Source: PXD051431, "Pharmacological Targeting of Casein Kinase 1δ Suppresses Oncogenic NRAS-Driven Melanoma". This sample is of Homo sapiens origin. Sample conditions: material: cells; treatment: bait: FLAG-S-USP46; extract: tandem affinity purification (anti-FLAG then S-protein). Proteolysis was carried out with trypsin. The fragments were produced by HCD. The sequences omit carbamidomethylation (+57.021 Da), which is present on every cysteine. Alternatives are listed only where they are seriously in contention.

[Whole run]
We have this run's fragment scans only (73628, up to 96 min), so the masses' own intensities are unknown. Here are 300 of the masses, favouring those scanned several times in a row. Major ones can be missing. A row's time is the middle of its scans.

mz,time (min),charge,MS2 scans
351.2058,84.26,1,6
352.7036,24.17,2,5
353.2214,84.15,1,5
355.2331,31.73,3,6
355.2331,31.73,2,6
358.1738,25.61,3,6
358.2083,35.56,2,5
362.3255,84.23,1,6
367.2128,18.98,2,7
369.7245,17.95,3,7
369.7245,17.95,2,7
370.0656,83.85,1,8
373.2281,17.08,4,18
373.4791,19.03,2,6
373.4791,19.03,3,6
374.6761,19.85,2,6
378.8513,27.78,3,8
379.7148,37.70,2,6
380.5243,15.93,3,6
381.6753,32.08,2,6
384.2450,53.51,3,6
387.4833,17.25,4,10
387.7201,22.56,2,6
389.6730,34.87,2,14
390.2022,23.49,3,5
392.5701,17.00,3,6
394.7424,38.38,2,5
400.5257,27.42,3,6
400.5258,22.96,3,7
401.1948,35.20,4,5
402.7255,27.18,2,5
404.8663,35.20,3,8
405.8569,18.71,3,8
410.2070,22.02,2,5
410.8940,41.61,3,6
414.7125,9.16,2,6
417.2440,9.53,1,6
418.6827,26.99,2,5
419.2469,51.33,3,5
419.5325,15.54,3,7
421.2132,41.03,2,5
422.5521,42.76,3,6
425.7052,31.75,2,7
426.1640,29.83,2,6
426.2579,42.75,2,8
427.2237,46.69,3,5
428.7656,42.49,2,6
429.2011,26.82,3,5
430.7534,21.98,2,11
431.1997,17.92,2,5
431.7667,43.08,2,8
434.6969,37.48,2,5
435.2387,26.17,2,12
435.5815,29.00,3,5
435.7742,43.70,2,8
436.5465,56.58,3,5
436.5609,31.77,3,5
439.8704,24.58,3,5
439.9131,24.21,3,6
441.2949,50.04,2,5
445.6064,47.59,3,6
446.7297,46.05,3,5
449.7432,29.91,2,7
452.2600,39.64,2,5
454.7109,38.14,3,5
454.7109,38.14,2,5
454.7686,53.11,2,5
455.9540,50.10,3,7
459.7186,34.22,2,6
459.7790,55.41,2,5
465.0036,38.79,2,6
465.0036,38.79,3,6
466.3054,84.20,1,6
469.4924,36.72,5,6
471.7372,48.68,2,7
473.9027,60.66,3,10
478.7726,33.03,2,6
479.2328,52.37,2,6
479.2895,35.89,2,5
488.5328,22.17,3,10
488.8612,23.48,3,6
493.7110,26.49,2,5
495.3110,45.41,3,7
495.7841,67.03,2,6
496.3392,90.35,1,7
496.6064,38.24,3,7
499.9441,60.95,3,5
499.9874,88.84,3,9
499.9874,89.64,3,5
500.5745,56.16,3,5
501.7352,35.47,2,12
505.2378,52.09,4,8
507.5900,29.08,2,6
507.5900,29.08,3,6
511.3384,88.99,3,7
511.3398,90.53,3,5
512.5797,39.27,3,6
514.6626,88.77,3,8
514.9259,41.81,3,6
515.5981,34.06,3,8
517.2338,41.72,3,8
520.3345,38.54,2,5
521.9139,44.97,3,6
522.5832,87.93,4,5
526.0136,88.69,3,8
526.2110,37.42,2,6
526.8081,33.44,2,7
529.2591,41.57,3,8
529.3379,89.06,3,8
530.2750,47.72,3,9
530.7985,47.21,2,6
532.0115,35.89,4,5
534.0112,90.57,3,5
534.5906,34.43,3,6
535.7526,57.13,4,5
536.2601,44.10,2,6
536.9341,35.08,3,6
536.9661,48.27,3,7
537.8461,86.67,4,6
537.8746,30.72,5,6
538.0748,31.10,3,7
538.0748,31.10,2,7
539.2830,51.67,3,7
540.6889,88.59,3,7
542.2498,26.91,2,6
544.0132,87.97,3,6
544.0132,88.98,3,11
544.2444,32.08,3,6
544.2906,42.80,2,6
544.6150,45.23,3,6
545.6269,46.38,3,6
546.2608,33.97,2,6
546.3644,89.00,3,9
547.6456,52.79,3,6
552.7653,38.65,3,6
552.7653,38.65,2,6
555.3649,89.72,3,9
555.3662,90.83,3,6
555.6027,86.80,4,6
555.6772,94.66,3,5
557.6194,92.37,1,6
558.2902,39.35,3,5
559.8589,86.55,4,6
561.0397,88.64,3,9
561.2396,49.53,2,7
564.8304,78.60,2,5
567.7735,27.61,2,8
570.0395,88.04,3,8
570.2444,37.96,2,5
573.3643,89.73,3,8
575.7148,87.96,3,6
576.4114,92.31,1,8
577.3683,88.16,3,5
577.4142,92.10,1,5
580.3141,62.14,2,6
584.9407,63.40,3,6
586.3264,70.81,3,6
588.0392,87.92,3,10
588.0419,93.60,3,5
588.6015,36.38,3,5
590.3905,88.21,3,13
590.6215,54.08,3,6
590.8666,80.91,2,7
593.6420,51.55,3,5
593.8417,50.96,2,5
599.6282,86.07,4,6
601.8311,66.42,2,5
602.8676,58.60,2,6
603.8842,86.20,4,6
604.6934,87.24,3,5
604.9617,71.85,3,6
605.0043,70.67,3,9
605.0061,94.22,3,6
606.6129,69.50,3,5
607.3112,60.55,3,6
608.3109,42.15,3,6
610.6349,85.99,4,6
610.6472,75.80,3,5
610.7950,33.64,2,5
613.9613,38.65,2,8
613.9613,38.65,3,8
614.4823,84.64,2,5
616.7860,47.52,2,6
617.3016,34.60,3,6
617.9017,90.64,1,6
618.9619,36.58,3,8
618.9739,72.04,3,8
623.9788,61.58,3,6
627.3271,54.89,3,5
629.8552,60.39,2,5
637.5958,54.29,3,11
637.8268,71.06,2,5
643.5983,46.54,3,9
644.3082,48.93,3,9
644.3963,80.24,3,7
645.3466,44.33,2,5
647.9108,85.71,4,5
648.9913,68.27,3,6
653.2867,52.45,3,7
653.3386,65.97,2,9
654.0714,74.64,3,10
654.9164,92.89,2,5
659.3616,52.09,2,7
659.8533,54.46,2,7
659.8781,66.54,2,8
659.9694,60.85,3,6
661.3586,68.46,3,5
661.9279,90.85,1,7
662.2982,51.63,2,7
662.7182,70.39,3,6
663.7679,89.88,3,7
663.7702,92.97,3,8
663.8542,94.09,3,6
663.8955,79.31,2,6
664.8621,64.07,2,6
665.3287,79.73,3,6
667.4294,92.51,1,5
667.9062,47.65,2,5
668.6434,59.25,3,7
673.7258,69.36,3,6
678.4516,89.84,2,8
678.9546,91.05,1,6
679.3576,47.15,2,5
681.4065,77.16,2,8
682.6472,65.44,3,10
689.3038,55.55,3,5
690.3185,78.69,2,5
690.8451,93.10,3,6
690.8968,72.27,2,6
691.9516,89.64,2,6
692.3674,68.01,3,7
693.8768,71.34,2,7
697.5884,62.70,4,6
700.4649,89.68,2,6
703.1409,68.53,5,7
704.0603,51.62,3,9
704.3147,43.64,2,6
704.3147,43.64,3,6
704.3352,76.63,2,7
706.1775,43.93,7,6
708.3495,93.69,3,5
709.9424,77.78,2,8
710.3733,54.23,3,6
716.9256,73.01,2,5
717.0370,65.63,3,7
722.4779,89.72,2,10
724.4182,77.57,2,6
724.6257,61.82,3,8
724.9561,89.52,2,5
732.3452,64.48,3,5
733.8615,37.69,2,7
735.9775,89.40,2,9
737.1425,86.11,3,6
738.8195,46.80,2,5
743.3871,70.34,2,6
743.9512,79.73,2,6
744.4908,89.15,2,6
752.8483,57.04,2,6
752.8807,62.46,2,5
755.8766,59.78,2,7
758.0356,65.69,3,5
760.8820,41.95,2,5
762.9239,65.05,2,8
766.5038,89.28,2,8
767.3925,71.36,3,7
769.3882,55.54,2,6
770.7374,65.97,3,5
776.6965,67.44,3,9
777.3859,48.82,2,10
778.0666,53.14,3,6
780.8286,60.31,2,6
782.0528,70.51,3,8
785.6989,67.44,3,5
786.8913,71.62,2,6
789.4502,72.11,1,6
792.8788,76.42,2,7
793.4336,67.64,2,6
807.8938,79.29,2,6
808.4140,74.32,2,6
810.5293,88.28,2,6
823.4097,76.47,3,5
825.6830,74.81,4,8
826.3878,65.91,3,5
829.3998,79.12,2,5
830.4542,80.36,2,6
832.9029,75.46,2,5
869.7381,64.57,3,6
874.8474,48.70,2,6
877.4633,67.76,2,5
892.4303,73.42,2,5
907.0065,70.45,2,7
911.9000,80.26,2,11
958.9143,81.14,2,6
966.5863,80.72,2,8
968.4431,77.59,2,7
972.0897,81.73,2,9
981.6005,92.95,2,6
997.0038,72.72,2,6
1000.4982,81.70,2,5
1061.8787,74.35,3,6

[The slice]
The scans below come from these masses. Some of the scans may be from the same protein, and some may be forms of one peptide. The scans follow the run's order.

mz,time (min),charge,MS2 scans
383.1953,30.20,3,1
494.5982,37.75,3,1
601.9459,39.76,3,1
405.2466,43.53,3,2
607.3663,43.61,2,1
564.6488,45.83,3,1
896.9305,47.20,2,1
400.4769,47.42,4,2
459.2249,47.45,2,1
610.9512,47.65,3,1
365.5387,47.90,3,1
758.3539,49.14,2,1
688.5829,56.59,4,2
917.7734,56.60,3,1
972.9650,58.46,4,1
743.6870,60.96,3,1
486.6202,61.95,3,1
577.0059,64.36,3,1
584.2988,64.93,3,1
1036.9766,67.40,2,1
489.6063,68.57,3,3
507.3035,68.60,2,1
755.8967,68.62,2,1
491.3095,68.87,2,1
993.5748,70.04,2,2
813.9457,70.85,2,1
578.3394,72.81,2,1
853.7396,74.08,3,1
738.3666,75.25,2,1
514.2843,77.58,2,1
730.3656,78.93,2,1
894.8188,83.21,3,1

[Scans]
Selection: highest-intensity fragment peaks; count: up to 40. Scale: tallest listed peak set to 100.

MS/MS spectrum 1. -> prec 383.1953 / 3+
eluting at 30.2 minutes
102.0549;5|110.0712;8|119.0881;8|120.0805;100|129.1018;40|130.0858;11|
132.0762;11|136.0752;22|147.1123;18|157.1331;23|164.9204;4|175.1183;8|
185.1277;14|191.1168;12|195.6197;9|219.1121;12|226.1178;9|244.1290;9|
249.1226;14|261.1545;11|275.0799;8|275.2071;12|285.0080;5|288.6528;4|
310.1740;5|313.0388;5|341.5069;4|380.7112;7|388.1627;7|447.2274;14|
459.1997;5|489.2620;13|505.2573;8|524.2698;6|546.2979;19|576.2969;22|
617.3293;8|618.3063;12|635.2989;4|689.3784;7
Possible sequences:
1) NCLALADDKK	0.99
Fragment assignments: {"129.1018": "y1-18", "130.0858": "y1-17", "147.1123": "y1", "195.6197": "y3(2+)", "244.1290": "y4-18(2+)", "275.0799": "b2", "275.2071": "y2", "288.6528": "y5(2+)", "380.7112": "y7(2+)", "388.1627": "b3", "459.1997": "b4", "505.2573": "y4", "576.2969": "y5", "689.3784": "y6"}

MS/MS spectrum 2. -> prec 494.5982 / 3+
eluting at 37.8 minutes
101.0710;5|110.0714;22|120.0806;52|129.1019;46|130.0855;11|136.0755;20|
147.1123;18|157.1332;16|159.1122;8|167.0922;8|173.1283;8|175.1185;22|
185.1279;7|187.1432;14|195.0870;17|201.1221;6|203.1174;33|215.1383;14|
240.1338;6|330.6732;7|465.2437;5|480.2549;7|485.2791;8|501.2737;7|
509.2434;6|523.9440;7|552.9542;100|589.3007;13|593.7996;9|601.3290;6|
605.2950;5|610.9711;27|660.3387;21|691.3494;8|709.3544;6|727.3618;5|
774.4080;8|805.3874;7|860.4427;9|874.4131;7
Possible sequences:
1) GHSGLGLSLAGNKDR	0.99
Fragment assignments: {"110.0714": "H immonium", "167.0922": "a2", "175.1185": "y1", "195.0870": "b2", "330.6732": "y6(2+)", "509.2434": "b6", "589.3007": "y5", "660.3387": "y6", "691.3494": "b8-18", "709.3544": "b8", "860.4427": "y8"}

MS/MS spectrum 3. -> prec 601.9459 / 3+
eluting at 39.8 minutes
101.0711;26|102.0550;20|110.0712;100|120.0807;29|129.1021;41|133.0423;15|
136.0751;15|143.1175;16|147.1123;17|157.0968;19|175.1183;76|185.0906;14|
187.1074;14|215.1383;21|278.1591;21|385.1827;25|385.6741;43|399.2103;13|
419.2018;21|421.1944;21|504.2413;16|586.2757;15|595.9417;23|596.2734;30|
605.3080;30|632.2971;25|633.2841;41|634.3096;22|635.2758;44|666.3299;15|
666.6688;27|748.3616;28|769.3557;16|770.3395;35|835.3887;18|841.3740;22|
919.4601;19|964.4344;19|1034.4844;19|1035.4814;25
Possible sequences:
1) RFDSELSQAHEEAQ(deam)R	0.95
Fragment assignments: {"101.0711": "Q immonium", "102.0550": "E immonium", "110.0712": "H immonium", "120.0807": "F immonium", "175.1183": "y1", "385.6741": "y6(2+)", "419.2018": "b3", "421.1944": "y7(2+)", "504.2413": "y4", "586.2757": "b10(2+)", "595.9417": "prec-18(3+)", "596.2734": "prec-17(3+)", "633.2841": "y5", "635.2758": "b5", "748.3616": "b6", "770.3395": "y6", "835.3887": "b7", "841.3740": "y7", "1034.4844": "b9"}

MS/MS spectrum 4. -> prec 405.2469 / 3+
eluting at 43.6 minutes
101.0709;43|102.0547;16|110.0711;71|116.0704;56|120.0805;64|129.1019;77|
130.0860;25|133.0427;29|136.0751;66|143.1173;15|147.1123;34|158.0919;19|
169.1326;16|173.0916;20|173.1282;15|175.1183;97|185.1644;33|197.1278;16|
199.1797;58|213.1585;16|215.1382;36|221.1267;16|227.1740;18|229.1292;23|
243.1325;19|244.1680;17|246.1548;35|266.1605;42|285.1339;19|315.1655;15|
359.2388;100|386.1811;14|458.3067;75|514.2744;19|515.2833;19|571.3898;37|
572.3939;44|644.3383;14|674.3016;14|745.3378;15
Possible sequences:
1) AKDTVQLVIAR	0.98
Fragment assignments: {"101.0709": "Q immonium", "158.0919": "y1-17", "175.1183": "y1", "229.1292": "y2-17", "246.1548": "y2", "315.1655": "b3", "359.2388": "y3", "458.3067": "y4", "515.2833": "b5", "571.3898": "y5"}

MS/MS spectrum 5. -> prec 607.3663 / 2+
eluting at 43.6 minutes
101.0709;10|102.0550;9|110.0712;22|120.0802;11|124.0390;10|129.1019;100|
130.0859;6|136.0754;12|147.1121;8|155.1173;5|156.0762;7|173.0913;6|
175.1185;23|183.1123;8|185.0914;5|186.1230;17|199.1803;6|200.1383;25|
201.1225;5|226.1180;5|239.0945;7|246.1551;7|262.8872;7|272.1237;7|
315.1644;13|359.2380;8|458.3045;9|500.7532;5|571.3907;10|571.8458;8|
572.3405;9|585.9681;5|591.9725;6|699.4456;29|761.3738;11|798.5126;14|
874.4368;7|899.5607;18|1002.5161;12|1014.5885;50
Same neutral mass as scan 4, in a different charge state and at about the same time. Recurring here: that scan's b3, y1, y2, y3, y4 and y5.
Possible sequences:
1) AKDTVQLVIAR	0.99
Fragment assignments: {"101.0709": "Q immonium", "175.1185": "y1", "183.1123": "b2-17", "200.1383": "b2", "201.1225": "internal-TV", "246.1551": "y2", "315.1644": "b3", "359.2380": "y3", "458.3045": "y4", "571.3907": "y5", "571.8458": "y10(2+)", "699.4456": "y6", "798.5126": "y7", "899.5607": "y8", "1014.5885": "y9"}

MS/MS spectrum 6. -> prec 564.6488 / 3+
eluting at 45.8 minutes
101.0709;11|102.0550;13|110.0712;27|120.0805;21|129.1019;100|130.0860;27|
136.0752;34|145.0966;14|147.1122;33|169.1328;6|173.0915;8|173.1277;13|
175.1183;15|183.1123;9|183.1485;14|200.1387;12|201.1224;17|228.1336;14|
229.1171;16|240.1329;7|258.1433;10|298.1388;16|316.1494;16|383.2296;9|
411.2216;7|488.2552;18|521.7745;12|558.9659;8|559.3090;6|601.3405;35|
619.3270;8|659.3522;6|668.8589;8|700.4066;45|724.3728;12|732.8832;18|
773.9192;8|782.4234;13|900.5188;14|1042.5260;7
Possible sequences:
1) KVQVSYVIRDEVEK	0.90
Fragment assignments: {"101.0709": "Q immonium", "102.0550": "E immonium", "129.1019": "y1-18", "130.0860": "y1-17", "136.0752": "Y immonium", "147.1122": "y1", "258.1433": "y2-18", "558.9659": "prec-17(3+)", "619.3270": "y10(2+)", "659.3522": "b11(2+)", "668.8589": "y11(2+)", "724.3728": "y12-17(2+)", "732.8832": "y12(2+)", "773.9192": "y13-17(2+)", "782.4234": "y13(2+)", "900.5188": "b8-17"}
Likely also present: LDSIVIQQGR, 2+, precursor 564.82. Ions: y1 175.1183, b2 229.1171, b3 316.1494, y4 488.2552, y5 601.3405, y6 700.4066

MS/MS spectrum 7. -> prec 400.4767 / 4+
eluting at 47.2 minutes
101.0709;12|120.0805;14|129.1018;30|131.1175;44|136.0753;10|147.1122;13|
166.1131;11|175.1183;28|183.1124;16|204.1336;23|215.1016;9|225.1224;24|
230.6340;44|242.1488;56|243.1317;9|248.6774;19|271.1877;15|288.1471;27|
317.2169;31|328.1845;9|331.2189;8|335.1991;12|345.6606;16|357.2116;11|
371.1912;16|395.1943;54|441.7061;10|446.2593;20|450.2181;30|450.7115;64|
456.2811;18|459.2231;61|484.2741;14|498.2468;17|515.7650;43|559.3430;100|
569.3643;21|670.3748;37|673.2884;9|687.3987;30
Possible sequences:
1) LKDVLLQVDDERR	0.99
Fragment assignments: {"101.0709": "Q immonium", "166.1131": "y2(2+)", "175.1183": "y1", "215.1016": "internal-DV", "230.6340": "y3(2+)", "242.1488": "internal-LQ", "288.1471": "y4(2+)", "328.1845": "internal-DVL", "331.2189": "y2", "345.6606": "y5(2+)", "357.2116": "b3", "395.1943": "y6(2+)", "450.2181": "y7-18(2+)", "450.7115": "y7-17(2+)", "456.2811": "b4", "459.2231": "y7(2+)", "515.7650": "y8(2+)", "569.3643": "b5", "673.2884": "y5-17"}

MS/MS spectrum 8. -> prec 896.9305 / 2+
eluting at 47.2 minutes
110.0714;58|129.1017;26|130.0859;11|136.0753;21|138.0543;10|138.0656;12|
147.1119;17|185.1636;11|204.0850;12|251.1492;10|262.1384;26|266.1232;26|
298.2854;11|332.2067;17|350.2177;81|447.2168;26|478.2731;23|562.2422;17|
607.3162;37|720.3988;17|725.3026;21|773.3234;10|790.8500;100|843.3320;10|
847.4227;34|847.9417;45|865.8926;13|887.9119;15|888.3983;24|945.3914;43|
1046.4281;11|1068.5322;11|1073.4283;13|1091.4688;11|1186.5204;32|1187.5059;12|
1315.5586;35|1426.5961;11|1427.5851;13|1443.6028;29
Possible sequences:
1) VLHQELQGYYDNADK	0.99
Fragment assignments: {"110.0714": "H immonium", "129.1017": "y1-18", "130.0859": "y1-17", "136.0753": "Y immonium", "147.1119": "y1", "185.1636": "a2", "251.1492": "internal-LH", "262.1384": "y2", "266.1232": "internal-HQ", "332.2067": "b3-18", "350.2177": "b3", "447.2168": "y4", "478.2731": "b4", "562.2422": "y5", "607.3162": "b5", "720.3988": "b6", "725.3026": "y6", "790.8500": "y13(2+)", "887.9119": "prec-18(2+)", "888.3983": "prec-17(2+)", "945.3914": "y8", "1068.5322": "b9", "1186.5204": "y10", "1315.5586": "y11", "1426.5961": "y12-17"}

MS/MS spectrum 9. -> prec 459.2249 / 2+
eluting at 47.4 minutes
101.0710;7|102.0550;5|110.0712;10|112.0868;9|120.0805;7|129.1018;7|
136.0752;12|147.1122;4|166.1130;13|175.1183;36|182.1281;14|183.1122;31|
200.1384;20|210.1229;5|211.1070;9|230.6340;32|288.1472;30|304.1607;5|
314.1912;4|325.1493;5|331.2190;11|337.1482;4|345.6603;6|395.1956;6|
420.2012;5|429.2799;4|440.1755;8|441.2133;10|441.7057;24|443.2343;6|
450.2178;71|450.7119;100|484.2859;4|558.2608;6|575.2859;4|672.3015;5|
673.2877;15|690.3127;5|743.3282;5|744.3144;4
Relative to scan 7, the neutral mass is about 681.44 Da lighter. The peaks in common include that scan's y1, y2, y4(2+), y5(2+) and y6(2+).
Possible sequences:
1) QVDDERR	0.99
Fragment assignments: {"101.0710": "a1", "102.0550": "E immonium", "112.0868": "R-17 immonium", "175.1183": "y1", "200.1384": "a2", "210.1229": "b2-18", "211.1070": "b2-17", "288.1472": "y4(2+)", "314.1912": "y2-17", "325.1493": "b3-18", "331.2190": "y2", "337.1482": "y5-17(2+)", "345.6603": "y5(2+)", "395.1956": "y6(2+)", "440.1755": "b4-18", "443.2343": "y3-17", "450.2178": "prec-18(2+)", "450.7119": "prec-17(2+)", "558.2608": "y4-17", "575.2859": "y4", "672.3015": "y5-18", "673.2877": "y5-17", "690.3127": "y5", "743.3282": "b6"}

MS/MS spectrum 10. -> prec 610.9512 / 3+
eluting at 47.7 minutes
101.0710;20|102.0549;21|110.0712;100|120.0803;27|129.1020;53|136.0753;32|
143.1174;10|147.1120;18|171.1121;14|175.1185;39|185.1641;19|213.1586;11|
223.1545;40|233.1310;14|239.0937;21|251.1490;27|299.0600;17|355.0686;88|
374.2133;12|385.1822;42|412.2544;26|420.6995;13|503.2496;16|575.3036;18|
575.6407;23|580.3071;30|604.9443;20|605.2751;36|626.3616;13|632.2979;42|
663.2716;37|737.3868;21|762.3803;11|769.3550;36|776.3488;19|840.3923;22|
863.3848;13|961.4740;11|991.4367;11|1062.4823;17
Possible sequences:
1) (fo)-RFDSELSQAHEEAQR	0.45
2) RFDS(fo)ELSQAHEEAQR	0.15
Too few site-determining ions to place the modification firmly.
Fragment assignments (first sequence): {"101.0710": "Q immonium", "102.0549": "E immonium", "110.0712": "H immonium", "120.0803": "F immonium", "175.1185": "y1", "374.2133": "y3", "385.1822": "y6(2+)", "420.6995": "y7(2+)", "503.2496": "y4", "604.9443": "prec-18(3+)", "605.2751": "prec-17(3+)", "632.2979": "y5", "663.2716": "b5", "769.3550": "y6", "776.3488": "b6", "840.3923": "y7", "863.3848": "b7", "991.4367": "b8", "1062.4823": "b9"}

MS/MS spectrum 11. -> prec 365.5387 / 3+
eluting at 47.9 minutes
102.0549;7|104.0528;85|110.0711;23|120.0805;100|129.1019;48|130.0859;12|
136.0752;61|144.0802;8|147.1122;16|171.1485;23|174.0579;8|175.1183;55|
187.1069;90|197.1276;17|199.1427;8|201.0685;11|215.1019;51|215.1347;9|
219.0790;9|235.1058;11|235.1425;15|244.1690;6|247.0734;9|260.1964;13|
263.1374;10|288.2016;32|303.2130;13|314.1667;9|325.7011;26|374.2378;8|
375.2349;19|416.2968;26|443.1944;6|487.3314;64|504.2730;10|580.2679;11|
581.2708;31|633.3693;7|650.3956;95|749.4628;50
Possible sequences:
1) MDVVYALKR	0.99
Fragment assignments: {"104.0528": "M immonium", "136.0752": "Y immonium", "171.1485": "internal-VV-28", "175.1183": "y1", "187.1069": "internal-DV-28", "199.1427": "internal-VV", "215.1019": "internal-DV", "219.0790": "a2", "235.1058": "internal-YA", "235.1425": "internal-VY-28", "244.1690": "y4(2+)", "247.0734": "b2", "263.1374": "internal-VY", "303.2130": "y2", "314.1667": "internal-DVV", "325.7011": "y5(2+)", "375.2349": "y6(2+)", "416.2968": "y3", "487.3314": "y4", "633.3693": "y5-17", "650.3956": "y5", "749.4628": "y6"}

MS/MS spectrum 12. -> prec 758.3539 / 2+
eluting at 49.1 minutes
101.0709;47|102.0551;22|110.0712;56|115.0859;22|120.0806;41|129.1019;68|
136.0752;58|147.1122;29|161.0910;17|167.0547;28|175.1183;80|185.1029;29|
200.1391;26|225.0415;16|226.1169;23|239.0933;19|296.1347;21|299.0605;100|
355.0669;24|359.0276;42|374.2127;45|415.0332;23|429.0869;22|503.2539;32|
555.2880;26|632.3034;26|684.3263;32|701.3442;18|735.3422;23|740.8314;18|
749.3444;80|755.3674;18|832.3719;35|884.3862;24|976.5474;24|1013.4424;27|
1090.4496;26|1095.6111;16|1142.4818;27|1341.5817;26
Possible sequences:
1) (fo)-RQLEEAEEEAQR	0.75
Fragment assignments: {"101.0709": "Q immonium", "102.0551": "E immonium", "175.1183": "y1", "185.1029": "b1", "296.1347": "b2-17", "374.2127": "y3", "503.2539": "y4", "555.2880": "b4", "632.3034": "y5", "684.3263": "b5", "749.3444": "prec-18(2+)", "755.3674": "b6", "832.3719": "y7", "1013.4424": "b8", "1090.4496": "y9", "1142.4818": "b9", "1341.5817": "b11"}

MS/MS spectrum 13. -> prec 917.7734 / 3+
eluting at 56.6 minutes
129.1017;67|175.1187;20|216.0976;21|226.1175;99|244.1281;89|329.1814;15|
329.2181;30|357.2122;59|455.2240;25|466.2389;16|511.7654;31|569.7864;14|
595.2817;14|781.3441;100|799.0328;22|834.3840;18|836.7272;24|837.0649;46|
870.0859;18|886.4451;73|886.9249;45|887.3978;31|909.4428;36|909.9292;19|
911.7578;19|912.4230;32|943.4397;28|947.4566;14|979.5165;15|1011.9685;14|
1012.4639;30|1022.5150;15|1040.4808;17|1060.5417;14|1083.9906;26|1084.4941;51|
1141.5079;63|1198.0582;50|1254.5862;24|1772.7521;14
Possible sequences:
1) GSVILDSGHLSTASSSDDLKGEEGSFR	0.99
Fragment assignments: {"175.1187": "y1", "226.1175": "b3-18", "244.1281": "b3", "329.2181": "a4", "357.2122": "b4", "455.2240": "y8(2+)", "466.2389": "y4", "511.7654": "y9(2+)", "595.2817": "y5", "781.3441": "y7", "834.3840": "y16-18(2+)", "836.7272": "y24(3+)", "837.0649": "y24(3+) isotope", "909.4428": "y8", "943.4397": "y18(2+)", "979.5165": "b10", "1011.9685": "y19(2+)", "1012.4639": "y19(2+) isotope", "1022.5150": "y9", "1040.4808": "y20(2+)", "1083.9906": "y21(2+)", "1084.4941": "y21(2+) isotope", "1141.5079": "y22(2+)", "1198.0582": "y23(2+)", "1254.5862": "y24(2+)"}

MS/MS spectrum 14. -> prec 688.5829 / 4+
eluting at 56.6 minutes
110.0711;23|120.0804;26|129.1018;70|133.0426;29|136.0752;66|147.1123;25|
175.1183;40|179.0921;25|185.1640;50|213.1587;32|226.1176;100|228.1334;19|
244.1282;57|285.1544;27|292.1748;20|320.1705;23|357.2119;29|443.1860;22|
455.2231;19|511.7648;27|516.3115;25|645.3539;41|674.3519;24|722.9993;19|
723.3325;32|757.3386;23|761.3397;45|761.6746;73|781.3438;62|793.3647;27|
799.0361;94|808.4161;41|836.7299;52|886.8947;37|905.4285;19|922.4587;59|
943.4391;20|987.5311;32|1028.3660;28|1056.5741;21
Same neutral mass as scan 13, at another charge and at about the same time. Shared peaks include scan 13's b3, b4, y1, y7, y8(2+), y9(2+), y18(2+) and y24(3+).
Possible sequences:
1) GSVILDSGHLSTASSSDDLKGEEGSFR	0.90
Fragment assignments: {"110.0711": "H immonium", "120.0804": "F immonium", "175.1183": "y1", "185.1640": "internal-VI-28", "213.1587": "internal-VI", "226.1176": "b3-18", "244.1282": "b3", "357.2119": "b4", "455.2231": "y8(2+)", "511.7648": "y9(2+)", "722.9993": "y21(3+)", "723.3325": "y21(3+) isotope", "757.3386": "y14(2+)", "761.3397": "y22(3+)", "761.6746": "y22(3+) isotope", "781.3438": "y7", "799.0361": "y23(3+)", "836.7299": "y24(3+)", "886.8947": "y17(2+)", "943.4391": "y18(2+)"}

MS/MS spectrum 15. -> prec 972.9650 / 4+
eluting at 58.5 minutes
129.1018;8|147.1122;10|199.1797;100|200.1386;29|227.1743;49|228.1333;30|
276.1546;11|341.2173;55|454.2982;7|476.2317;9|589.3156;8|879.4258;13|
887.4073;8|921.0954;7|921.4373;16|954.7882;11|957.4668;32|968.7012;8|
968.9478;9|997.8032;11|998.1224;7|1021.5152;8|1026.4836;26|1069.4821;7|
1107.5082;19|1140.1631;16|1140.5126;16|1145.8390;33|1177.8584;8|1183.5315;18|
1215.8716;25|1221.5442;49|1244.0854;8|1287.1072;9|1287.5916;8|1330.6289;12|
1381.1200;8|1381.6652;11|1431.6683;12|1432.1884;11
Possible sequences:
1) IINLDNESQTTSSSNNEKPGEQEKEEDIAVLAEEK	0.90
Fragment assignments: {"129.1018": "y1-18", "147.1122": "y1", "199.1797": "a2", "200.1386": "internal-IN-28", "227.1743": "b2", "228.1333": "internal-IN", "276.1546": "y2", "341.2173": "b3", "454.2982": "b4", "476.2317": "y4", "589.3156": "y5", "887.4073": "y24(3+)", "921.0954": "y25(3+)", "921.4373": "y25(3+) isotope", "954.7882": "y26(3+)", "957.4668": "y17(2+)", "968.7012": "prec-17(4+)", "968.9478": "prec-17(4+) isotope", "1021.5152": "y18(2+)", "1026.4836": "y28(3+)", "1069.4821": "y29(3+)", "1107.5082": "y30(3+)", "1145.8390": "y31(3+)", "1183.5315": "y32(3+)", "1221.5442": "y33(3+)", "1287.1072": "y23(2+)", "1330.6289": "y24(2+)", "1431.6683": "y26(2+)"}

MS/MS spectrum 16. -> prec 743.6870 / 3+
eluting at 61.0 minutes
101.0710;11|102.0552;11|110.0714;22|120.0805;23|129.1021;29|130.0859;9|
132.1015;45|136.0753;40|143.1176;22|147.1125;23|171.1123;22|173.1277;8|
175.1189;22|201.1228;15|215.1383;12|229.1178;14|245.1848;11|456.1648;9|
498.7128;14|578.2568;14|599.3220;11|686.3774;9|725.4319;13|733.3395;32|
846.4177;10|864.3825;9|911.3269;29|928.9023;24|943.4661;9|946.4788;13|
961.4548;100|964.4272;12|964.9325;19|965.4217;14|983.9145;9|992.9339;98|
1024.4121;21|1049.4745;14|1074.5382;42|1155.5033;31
Possible sequences:
1) RVSSSSELDLPSGDHCEAGLL	0.90
Fragment assignments: {"102.0552": "E immonium", "110.0714": "H immonium", "120.0805": "b2-17(2+)", "132.1015": "y1", "143.1176": "internal-GL-28", "171.1123": "internal-GL", "201.1228": "internal-LD-28", "229.1178": "internal-LD", "245.1848": "y2", "578.2568": "y11(2+)", "733.3395": "b7", "864.3825": "b16(2+)", "928.9023": "b17(2+)", "961.4548": "b9", "964.4272": "b18(2+)", "964.9325": "b18(2+) isotope", "992.9339": "b19(2+)", "1049.4745": "b20(2+)", "1074.5382": "b10", "1155.5033": "y11"}

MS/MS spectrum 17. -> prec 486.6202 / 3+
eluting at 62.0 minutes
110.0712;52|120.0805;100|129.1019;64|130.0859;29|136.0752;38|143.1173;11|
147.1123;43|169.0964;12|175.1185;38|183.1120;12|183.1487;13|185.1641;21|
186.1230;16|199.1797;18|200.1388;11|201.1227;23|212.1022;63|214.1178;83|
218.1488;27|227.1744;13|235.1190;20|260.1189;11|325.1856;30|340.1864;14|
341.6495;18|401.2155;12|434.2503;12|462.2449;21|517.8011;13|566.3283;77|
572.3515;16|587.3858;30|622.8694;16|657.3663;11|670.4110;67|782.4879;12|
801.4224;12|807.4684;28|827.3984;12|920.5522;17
Possible sequences:
1) GGVLPNIHPELLAK	0.99
Fragment assignments: {"110.0712": "H immonium", "129.1019": "y1-18", "130.0859": "y1-17", "147.1123": "y1", "186.1230": "a3", "199.1797": "internal-LL-28", "200.1388": "y2-18", "201.1227": "y2-17", "212.1022": "internal-PN", "214.1178": "b3", "218.1488": "y2", "227.1744": "internal-LL", "235.1190": "internal-HP", "325.1856": "internal-LPN", "340.1864": "internal-PEL", "462.2449": "internal-PNIH", "517.8011": "y9(2+)", "566.3283": "y10(2+)", "622.8694": "y11(2+)", "670.4110": "y6", "807.4684": "y7", "920.5522": "y8"}

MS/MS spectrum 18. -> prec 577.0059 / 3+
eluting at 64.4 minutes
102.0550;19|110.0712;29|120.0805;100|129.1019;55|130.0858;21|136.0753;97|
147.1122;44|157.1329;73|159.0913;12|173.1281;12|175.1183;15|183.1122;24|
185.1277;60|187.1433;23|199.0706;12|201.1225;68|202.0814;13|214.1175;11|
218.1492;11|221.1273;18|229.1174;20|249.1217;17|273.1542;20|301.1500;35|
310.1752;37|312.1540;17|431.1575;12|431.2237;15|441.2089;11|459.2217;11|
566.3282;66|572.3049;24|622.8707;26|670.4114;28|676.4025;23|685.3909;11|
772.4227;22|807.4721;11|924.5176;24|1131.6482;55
Against scan 17, the neutral mass is about 271.16 Da heavier. Shared peaks include scan 17's y1, y2, y6, y7, y10(2+) and y11(2+).
Possible sequences:
1) IASGGVLPNIHPELLAK	0.90
Fragment assignments: {"102.0550": "E immonium", "110.0712": "H immonium", "129.1019": "y1-18", "130.0858": "y1-17", "147.1122": "y1", "157.1329": "a2", "185.1277": "b2", "201.1225": "y2-17", "202.0814": "internal-SGG", "214.1175": "internal-GGV", "218.1492": "y2", "301.1500": "internal-SGGV", "566.3282": "y10(2+)", "622.8707": "y11(2+)", "670.4114": "y6", "807.4721": "y7", "1131.6482": "y10"}

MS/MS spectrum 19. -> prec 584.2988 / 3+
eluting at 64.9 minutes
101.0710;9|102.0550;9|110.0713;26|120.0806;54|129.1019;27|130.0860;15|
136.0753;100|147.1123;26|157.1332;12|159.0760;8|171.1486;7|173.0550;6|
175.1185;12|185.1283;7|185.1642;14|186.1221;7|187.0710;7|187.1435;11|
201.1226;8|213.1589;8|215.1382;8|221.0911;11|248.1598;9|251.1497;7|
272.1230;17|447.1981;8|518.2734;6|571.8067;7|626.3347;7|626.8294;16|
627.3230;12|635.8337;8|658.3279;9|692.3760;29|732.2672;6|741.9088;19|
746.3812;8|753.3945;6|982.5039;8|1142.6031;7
Possible sequences:
1) YGTLTGELHM(ox)IELEK as its M+1 isotope	0.65
Fragment assignments: {"102.0550": "E immonium", "110.0713": "H immonium", "129.1019": "y1-18", "130.0860": "y1-17", "136.0753": "Y immonium", "147.1123": "y1", "221.0911": "b2", "518.2734": "y4", "626.3347": "y11-64(2+)", "658.3279": "y11(2+)"}

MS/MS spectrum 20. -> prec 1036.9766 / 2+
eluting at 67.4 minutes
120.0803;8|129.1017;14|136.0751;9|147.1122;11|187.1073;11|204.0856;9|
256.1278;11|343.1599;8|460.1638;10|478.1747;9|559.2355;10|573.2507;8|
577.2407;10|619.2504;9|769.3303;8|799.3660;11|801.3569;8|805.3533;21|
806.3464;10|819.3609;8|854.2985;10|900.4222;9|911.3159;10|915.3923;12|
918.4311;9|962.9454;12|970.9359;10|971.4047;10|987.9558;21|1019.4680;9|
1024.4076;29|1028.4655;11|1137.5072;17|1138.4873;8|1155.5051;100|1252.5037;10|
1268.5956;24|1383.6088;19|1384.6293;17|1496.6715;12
Compared with scan 16, the neutral mass is about 156.10 Da lighter. The peaks in common include scan 16's y11. Shifted by that mass: that scan's b7 to 577.2407 (b6 here), b9 to 805.3533 (b8 here), b10 to 918.4311 (b9 here).
Possible sequences:
1) VSSSSELDLPSGDHCEAGLL	0.90
Fragment assignments: {"187.1073": "b2", "256.1278": "b3-18", "343.1599": "b4-18", "559.2355": "b6-18", "577.2407": "b6", "799.3660": "y7", "805.3533": "b8", "900.4222": "y17(2+)", "918.4311": "b9", "971.4047": "y9", "1028.4655": "prec-17(2+)", "1137.5072": "y11-18", "1155.5051": "y11", "1268.5956": "y12", "1383.6088": "y13", "1496.6715": "y14"}

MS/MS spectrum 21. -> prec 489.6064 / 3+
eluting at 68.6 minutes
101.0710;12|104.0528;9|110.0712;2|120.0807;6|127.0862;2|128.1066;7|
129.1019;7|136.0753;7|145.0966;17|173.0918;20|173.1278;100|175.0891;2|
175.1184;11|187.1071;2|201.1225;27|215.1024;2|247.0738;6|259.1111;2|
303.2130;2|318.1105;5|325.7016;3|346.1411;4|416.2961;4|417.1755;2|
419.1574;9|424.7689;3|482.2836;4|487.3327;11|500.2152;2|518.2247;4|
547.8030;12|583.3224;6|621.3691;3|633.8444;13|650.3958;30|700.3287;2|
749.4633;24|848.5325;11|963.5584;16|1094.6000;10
Against scan 11, the neutral mass is about 372.20 Da heavier. The peaks in common include scan 11's y1, y2, y3, y4, y5, y5(2+) and y6.
Possible sequences:
1) TVTAMDVVYALKR	0.99
Fragment assignments: {"104.0528": "M immonium", "136.0753": "Y immonium", "145.0966": "internal-TA-28", "173.0918": "internal-TA", "173.1278": "a2", "175.1184": "y1", "187.1071": "internal-DV-28", "201.1225": "b2", "215.1024": "internal-DV", "247.0738": "internal-MD", "303.2130": "y2", "318.1105": "internal-AMD", "325.7016": "y5(2+)", "346.1411": "internal-MDV", "416.2961": "y3", "417.1755": "internal-AMDV", "419.1574": "internal-TAMD", "424.7689": "y7(2+)", "482.2836": "y8(2+)", "487.3327": "y4", "547.8030": "y9(2+)", "583.3224": "y10(2+)", "633.8444": "y11(2+)", "650.3958": "y5", "700.3287": "b7-18", "749.4633": "y6", "848.5325": "y7", "963.5584": "y8", "1094.6000": "y9"}

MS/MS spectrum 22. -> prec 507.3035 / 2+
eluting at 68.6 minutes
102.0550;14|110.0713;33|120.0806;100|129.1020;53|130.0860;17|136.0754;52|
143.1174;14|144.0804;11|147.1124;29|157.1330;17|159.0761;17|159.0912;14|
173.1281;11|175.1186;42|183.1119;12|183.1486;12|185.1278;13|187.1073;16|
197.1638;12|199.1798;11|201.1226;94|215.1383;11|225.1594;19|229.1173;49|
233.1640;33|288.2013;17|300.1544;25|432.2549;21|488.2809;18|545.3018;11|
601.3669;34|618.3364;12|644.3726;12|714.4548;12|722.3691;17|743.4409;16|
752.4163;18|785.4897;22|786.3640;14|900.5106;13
Possible sequences:
1) LDALLAELR	0.90
Fragment assignments: {"102.0550": "E immonium", "175.1186": "y1", "201.1226": "a2", "229.1173": "b2", "288.2013": "y2", "300.1544": "b3", "488.2809": "y4", "601.3669": "y5", "714.4548": "y6", "785.4897": "y7", "900.5106": "y8"}

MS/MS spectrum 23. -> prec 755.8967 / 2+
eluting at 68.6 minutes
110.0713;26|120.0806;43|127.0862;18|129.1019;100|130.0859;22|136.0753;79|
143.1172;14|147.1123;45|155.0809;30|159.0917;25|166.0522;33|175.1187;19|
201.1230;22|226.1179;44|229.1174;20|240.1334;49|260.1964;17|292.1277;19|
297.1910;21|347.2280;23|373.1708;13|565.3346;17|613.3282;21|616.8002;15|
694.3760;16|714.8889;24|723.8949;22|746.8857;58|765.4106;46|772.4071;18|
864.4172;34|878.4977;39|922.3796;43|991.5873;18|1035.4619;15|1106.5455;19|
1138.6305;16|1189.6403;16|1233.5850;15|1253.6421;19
Possible sequences:
1) EKDM(ox)LLAEAFSLK	0.99
Fragment assignments: {"120.0806": "F immonium", "129.1019": "y1-18", "130.0859": "y1-17", "147.1123": "y1", "240.1334": "b2-18", "260.1964": "y2", "347.2280": "y3", "373.1708": "b3", "565.3346": "y5", "694.3760": "y6", "723.8949": "prec-64(2+)", "746.8857": "prec-18(2+)", "765.4106": "y7", "878.4977": "y8", "991.5873": "y9", "1189.6403": "y11-64", "1233.5850": "b11-18", "1253.6421": "y11"}

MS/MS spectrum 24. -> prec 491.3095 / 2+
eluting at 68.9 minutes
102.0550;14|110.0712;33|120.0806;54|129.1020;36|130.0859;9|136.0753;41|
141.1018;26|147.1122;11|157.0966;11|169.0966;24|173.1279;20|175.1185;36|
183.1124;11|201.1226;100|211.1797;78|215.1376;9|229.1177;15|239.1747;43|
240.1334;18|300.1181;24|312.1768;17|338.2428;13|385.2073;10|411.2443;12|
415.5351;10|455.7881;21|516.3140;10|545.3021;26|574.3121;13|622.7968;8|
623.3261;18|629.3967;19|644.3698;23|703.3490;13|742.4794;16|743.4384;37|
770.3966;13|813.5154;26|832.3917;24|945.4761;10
Possible sequences:
1) APALLELVR	0.99
Fragment assignments: {"102.0550": "E immonium", "141.1018": "a2", "169.0966": "b2", "175.1185": "y1", "240.1334": "b3", "455.7881": "y8(2+)", "516.3140": "y4", "629.3967": "y5", "742.4794": "y6", "813.5154": "y7"}

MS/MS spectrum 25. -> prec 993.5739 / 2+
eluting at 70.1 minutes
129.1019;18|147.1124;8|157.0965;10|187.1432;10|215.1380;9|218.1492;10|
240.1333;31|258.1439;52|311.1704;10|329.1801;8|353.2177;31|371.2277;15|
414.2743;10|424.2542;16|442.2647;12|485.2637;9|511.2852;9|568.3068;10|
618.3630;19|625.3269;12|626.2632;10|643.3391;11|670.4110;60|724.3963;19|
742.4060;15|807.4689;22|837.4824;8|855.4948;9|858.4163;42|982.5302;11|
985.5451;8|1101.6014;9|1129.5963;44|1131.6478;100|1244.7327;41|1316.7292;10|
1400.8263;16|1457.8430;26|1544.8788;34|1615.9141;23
Against scan 18, the neutral mass is about 257.14 Da heavier. Shared peaks include scan 18's y1, y2, y6, y7 and y10. Shifted by that mass: that scan's b2 to 442.2647 (b5 here).
Possible sequences:
1) GVTIASGGVLPNIHPELLAK	0.99
Fragment assignments: {"129.1019": "a2", "147.1124": "y1", "157.0965": "b2", "187.1432": "internal-TI-28", "215.1380": "internal-TI", "218.1492": "y2", "240.1333": "b3-18", "258.1439": "b3", "329.1801": "internal-IASG", "353.2177": "b4-18", "371.2277": "b4", "424.2542": "b5-18", "442.2647": "b5", "511.2852": "b6-18", "568.3068": "b7-18", "625.3269": "b8-18", "643.3391": "b8", "670.4110": "y6", "724.3963": "b9-18", "742.4060": "b9", "807.4689": "y7", "837.4824": "b10-18", "855.4948": "b10", "1131.6478": "y10", "1244.7327": "y11", "1316.7292": "b14", "1400.8263": "y13", "1457.8430": "y14", "1544.8788": "y15", "1615.9141": "y16"}

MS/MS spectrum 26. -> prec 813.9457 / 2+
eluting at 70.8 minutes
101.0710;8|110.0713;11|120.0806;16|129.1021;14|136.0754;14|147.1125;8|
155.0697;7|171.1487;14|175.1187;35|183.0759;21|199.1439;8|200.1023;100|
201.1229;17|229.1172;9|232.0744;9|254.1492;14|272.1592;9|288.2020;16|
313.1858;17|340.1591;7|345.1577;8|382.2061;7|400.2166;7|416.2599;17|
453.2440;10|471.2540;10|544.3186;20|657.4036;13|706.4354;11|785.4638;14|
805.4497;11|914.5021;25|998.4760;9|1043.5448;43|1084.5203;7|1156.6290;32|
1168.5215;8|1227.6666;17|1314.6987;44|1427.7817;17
Possible sequences:
1) AQISALEEQLQQIR	0.99
Fragment assignments: {"101.0710": "Q immonium", "175.1187": "y1", "183.0759": "b2-17", "200.1023": "b2", "201.1229": "internal-IS", "254.1492": "internal-ISA-18", "272.1592": "internal-ISA", "288.2020": "y2", "313.1858": "b3", "382.2061": "b4-18", "400.2166": "b4", "416.2599": "y3", "453.2440": "b5-18", "471.2540": "b5", "544.3186": "y4", "657.4036": "y5", "785.4638": "y6", "914.5021": "y7", "1043.5448": "y8", "1156.6290": "y9", "1227.6666": "y10", "1314.6987": "y11", "1427.7817": "y12"}

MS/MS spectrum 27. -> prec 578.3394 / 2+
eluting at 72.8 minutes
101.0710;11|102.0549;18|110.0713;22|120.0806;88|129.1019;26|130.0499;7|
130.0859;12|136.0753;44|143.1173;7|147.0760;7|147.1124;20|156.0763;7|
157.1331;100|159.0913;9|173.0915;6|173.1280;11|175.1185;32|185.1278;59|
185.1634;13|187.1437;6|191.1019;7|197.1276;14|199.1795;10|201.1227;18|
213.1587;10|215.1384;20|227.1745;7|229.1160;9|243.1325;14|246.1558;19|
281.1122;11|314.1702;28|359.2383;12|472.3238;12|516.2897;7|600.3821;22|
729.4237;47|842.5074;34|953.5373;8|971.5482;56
Possible sequences:
1) AIEIEQLLAR	0.99
Fragment assignments: {"101.0710": "Q immonium", "102.0549": "E immonium", "157.1331": "a2", "175.1185": "y1", "185.1278": "b2", "199.1795": "internal-LL-28", "215.1384": "internal-IE-28", "227.1745": "internal-LL", "243.1325": "internal-IE", "246.1558": "y2", "314.1702": "b3", "359.2383": "y3", "472.3238": "y4", "600.3821": "y5", "729.4237": "y6", "842.5074": "y7", "953.5373": "y8-18", "971.5482": "y8"}

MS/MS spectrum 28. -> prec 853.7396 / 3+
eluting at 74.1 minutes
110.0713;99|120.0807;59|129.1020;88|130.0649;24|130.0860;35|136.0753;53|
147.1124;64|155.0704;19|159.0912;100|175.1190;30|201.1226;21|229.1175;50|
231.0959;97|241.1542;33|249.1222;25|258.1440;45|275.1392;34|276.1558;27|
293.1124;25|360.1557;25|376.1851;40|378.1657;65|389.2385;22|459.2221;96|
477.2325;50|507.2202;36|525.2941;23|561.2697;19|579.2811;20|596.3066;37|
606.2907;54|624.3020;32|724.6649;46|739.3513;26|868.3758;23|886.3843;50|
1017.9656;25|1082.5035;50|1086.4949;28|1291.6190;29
Possible sequences:
1) (fo)-FVIHCNSPVWGADKCEELLEK	0.30
Fragment assignments: {"110.0713": "H immonium", "120.0807": "F immonium", "129.1020": "y1-18", "130.0860": "y1-17", "147.1124": "y1", "159.0912": "W immonium", "258.1440": "y2-18", "275.1392": "b2", "276.1558": "y2", "389.2385": "y3", "724.6649": "y18(3+)", "739.3513": "y12(2+)", "868.3758": "b7-18", "886.3843": "b7", "1017.9656": "y17(2+)", "1082.5035": "b9", "1086.4949": "y18(2+)", "1291.6190": "y11"}

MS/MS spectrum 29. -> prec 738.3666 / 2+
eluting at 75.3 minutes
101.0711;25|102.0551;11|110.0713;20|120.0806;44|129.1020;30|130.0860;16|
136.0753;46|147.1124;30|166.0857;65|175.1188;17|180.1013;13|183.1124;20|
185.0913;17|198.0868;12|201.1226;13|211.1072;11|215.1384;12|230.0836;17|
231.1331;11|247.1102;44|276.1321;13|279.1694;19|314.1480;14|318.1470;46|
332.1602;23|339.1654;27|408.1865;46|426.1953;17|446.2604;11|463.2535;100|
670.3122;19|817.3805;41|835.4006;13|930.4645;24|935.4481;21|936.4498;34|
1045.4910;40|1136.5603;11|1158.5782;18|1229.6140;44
Possible sequences:
1) VM(ox)ALDIFSSYTGR	0.99
Fragment assignments: {"120.0806": "F immonium", "136.0753": "Y immonium", "175.1188": "y1", "183.1124": "b2-64", "247.1102": "b2", "318.1470": "b3", "332.1602": "internal-M(ox)AL", "670.3122": "y6", "817.3805": "y7", "930.4645": "y8", "1045.4910": "y9", "1158.5782": "y10", "1229.6140": "y11"}

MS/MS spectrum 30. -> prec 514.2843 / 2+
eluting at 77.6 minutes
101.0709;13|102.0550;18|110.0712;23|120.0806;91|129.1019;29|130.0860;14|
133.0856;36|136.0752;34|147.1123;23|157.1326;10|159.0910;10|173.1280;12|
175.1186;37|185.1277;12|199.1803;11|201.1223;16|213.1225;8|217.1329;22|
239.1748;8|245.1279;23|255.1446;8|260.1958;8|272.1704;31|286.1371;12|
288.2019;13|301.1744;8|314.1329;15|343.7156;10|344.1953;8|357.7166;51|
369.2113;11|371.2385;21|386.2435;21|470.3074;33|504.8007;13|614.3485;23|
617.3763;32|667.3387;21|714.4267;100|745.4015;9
Possible sequences:
1) (fo)-GDLPFVVPR	0.85
Fragment assignments: {"120.0806": "F immonium", "175.1186": "y1", "217.1329": "internal-PF-28", "245.1279": "internal-PF", "255.1446": "y2-17", "272.1704": "y2", "286.1371": "a3", "314.1329": "b3", "344.1953": "internal-PFV", "357.7166": "y6(2+)", "371.2385": "y3", "470.3074": "y4", "617.3763": "y5", "714.4267": "y6"}

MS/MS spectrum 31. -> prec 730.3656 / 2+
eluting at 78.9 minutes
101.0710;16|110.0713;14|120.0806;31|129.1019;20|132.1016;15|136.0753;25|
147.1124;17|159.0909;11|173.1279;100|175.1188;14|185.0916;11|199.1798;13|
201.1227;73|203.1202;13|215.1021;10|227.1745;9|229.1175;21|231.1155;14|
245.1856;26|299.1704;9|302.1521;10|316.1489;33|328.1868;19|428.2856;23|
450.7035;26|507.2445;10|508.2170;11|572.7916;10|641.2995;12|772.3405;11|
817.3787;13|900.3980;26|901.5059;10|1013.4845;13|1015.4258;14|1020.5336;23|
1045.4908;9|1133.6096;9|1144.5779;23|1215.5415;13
Compared with scan 29, the neutral mass is about 16.00 Da lighter. The peaks in common include scan 29's y1, y7 and y9. Shifted by that mass: scan 29's b2 to 231.1155, b3 to 302.1521.
Possible sequences:
1) VMALDIFSSYTGR	0.90
Fragment assignments: {"120.0806": "F immonium", "136.0753": "Y immonium", "175.1188": "y1", "203.1202": "a2", "231.1155": "b2", "302.1521": "b3", "817.3787": "y7", "1045.4908": "y9"}

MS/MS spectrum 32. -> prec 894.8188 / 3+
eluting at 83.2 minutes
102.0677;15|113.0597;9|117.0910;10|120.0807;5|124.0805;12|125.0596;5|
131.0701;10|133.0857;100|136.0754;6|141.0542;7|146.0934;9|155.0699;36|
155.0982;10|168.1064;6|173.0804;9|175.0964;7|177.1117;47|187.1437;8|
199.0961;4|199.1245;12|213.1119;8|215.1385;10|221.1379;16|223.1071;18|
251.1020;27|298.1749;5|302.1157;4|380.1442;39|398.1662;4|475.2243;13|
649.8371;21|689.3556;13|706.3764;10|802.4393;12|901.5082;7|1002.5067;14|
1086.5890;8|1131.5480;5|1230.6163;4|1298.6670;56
Possible sequences: none found

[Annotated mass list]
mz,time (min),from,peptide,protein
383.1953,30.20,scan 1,NCLALADDKK,MACROH2A1
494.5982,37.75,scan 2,GHSGLGLSLAGNKDR,MPDZ
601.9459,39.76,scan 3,RFDSELSQAHEEAQ(deam)R,MYO18A
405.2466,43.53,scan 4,AKDTVQLVIAR,MPDZ
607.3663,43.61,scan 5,AKDTVQLVIAR,MPDZ
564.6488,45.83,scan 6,KVQVSYVIRDEVEK,WDR48
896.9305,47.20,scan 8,VLHQELQGYYDNADK,AMOTL1
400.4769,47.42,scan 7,LKDVLLQVDDERR,MYH9
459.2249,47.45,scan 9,QVDDERR,MYH9
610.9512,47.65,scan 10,(fo)-RFDSELSQAHEEAQR (only a guess),"MYO18A, if the peptide is right"
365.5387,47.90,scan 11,MDVVYALKR,H4C1
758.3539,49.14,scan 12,(fo)-RQLEEAEEEAQR (uncertain),"MYH9, if the peptide is right"
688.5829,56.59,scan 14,GSVILDSGHLSTASSSDDLKGEEGSFR,MYO18A
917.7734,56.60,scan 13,GSVILDSGHLSTASSSDDLKGEEGSFR,MYO18A
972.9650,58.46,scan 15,IINLDNESQTTSSSNNEKPGEQEKEEDIAVLAEEK,WDR48
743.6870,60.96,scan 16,RVSSSSELDLPSGDHCEAGLL,MYO18A
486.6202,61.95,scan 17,GGVLPNIHPELLAK,MACROH2A1
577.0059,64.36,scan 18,IASGGVLPNIHPELLAK,MACROH2A1
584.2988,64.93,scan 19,YGTLTGELHM(ox)IELEK as its M+1 isotope (uncertain),"MPDZ, if the peptide is right"
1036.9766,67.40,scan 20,VSSSSELDLPSGDHCEAGLL,MYO18A
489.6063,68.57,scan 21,TVTAMDVVYALKR,H4C1
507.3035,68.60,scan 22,LDALLAELR,-
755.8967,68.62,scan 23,EKDM(ox)LLAEAFSLK,MYO18A
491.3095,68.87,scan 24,APALLELVR,AMOTL1
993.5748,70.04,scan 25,GVTIASGGVLPNIHPELLAK,MACROH2A1
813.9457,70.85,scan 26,AQISALEEQLQQIR,"KRT10 (or a close relative), a contaminant"
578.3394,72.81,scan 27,AIEIEQLLAR,GOSR1
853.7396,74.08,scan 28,(fo)-FVIHCNSPVWGADKCEELLEK (only a guess),"MACROH2A1, if the peptide is right"
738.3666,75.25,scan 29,VM(ox)ALDIFSSYTGR,MPDZ
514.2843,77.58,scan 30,(fo)-GDLPFVVPR,MYH9
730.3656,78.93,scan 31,VMALDIFSSYTGR,MPDZ
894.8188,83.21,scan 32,unknown,-

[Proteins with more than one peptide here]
- Scans 1, 17, 18 and 25: 4 peptides of Core histone macro-H2A.1 (MACROH2A1, O75367). These scans cover residues 97-116 and 293-302 of its 369 residues. Scan 28 may belong here too.
- Scans 2, 4, 5, 29 and 31: 3 peptides of Multiple PDZ domain protein (MPDZ, O75970). These scans cover residues 212-222, 1108-1120 and 1356-1370 of its 2070 residues. Scan 19 may belong here too.
- Scans 3, 13, 14, 16, 20 and 23: 5 peptides of Unconventional myosin-XVIIIa (MYO18A, Q92614). These scans cover residues 88-114, 1065-1085, 1462-1476 and 1487-1499 of its 2054 residues. Scan 10 may belong here too.
- Scans 6 and 15: 2 peptides of WD repeat-containing protein 48 (WDR48, Q8TAF3). These scans cover residues 14-27 and 604-638 of its 677 residues.
- Scans 7, 9 and 30: 3 peptides of Myosin-9 (MYH9, P35579). These scans cover residues 1844-1856 and 1924-1932 of its 1960 residues. Scan 12 may belong here too.
- Scans 8 and 24: 2 peptides of Angiomotin-like protein 1 (AMOTL1, Q8IY63). These scans cover residues 454-468 and 663-671 of its 956 residues.
- Scans 11 and 21: 2 peptides of Histone H4 (H4C1, P62805). These scans cover residues 81-93 of its 103 residues.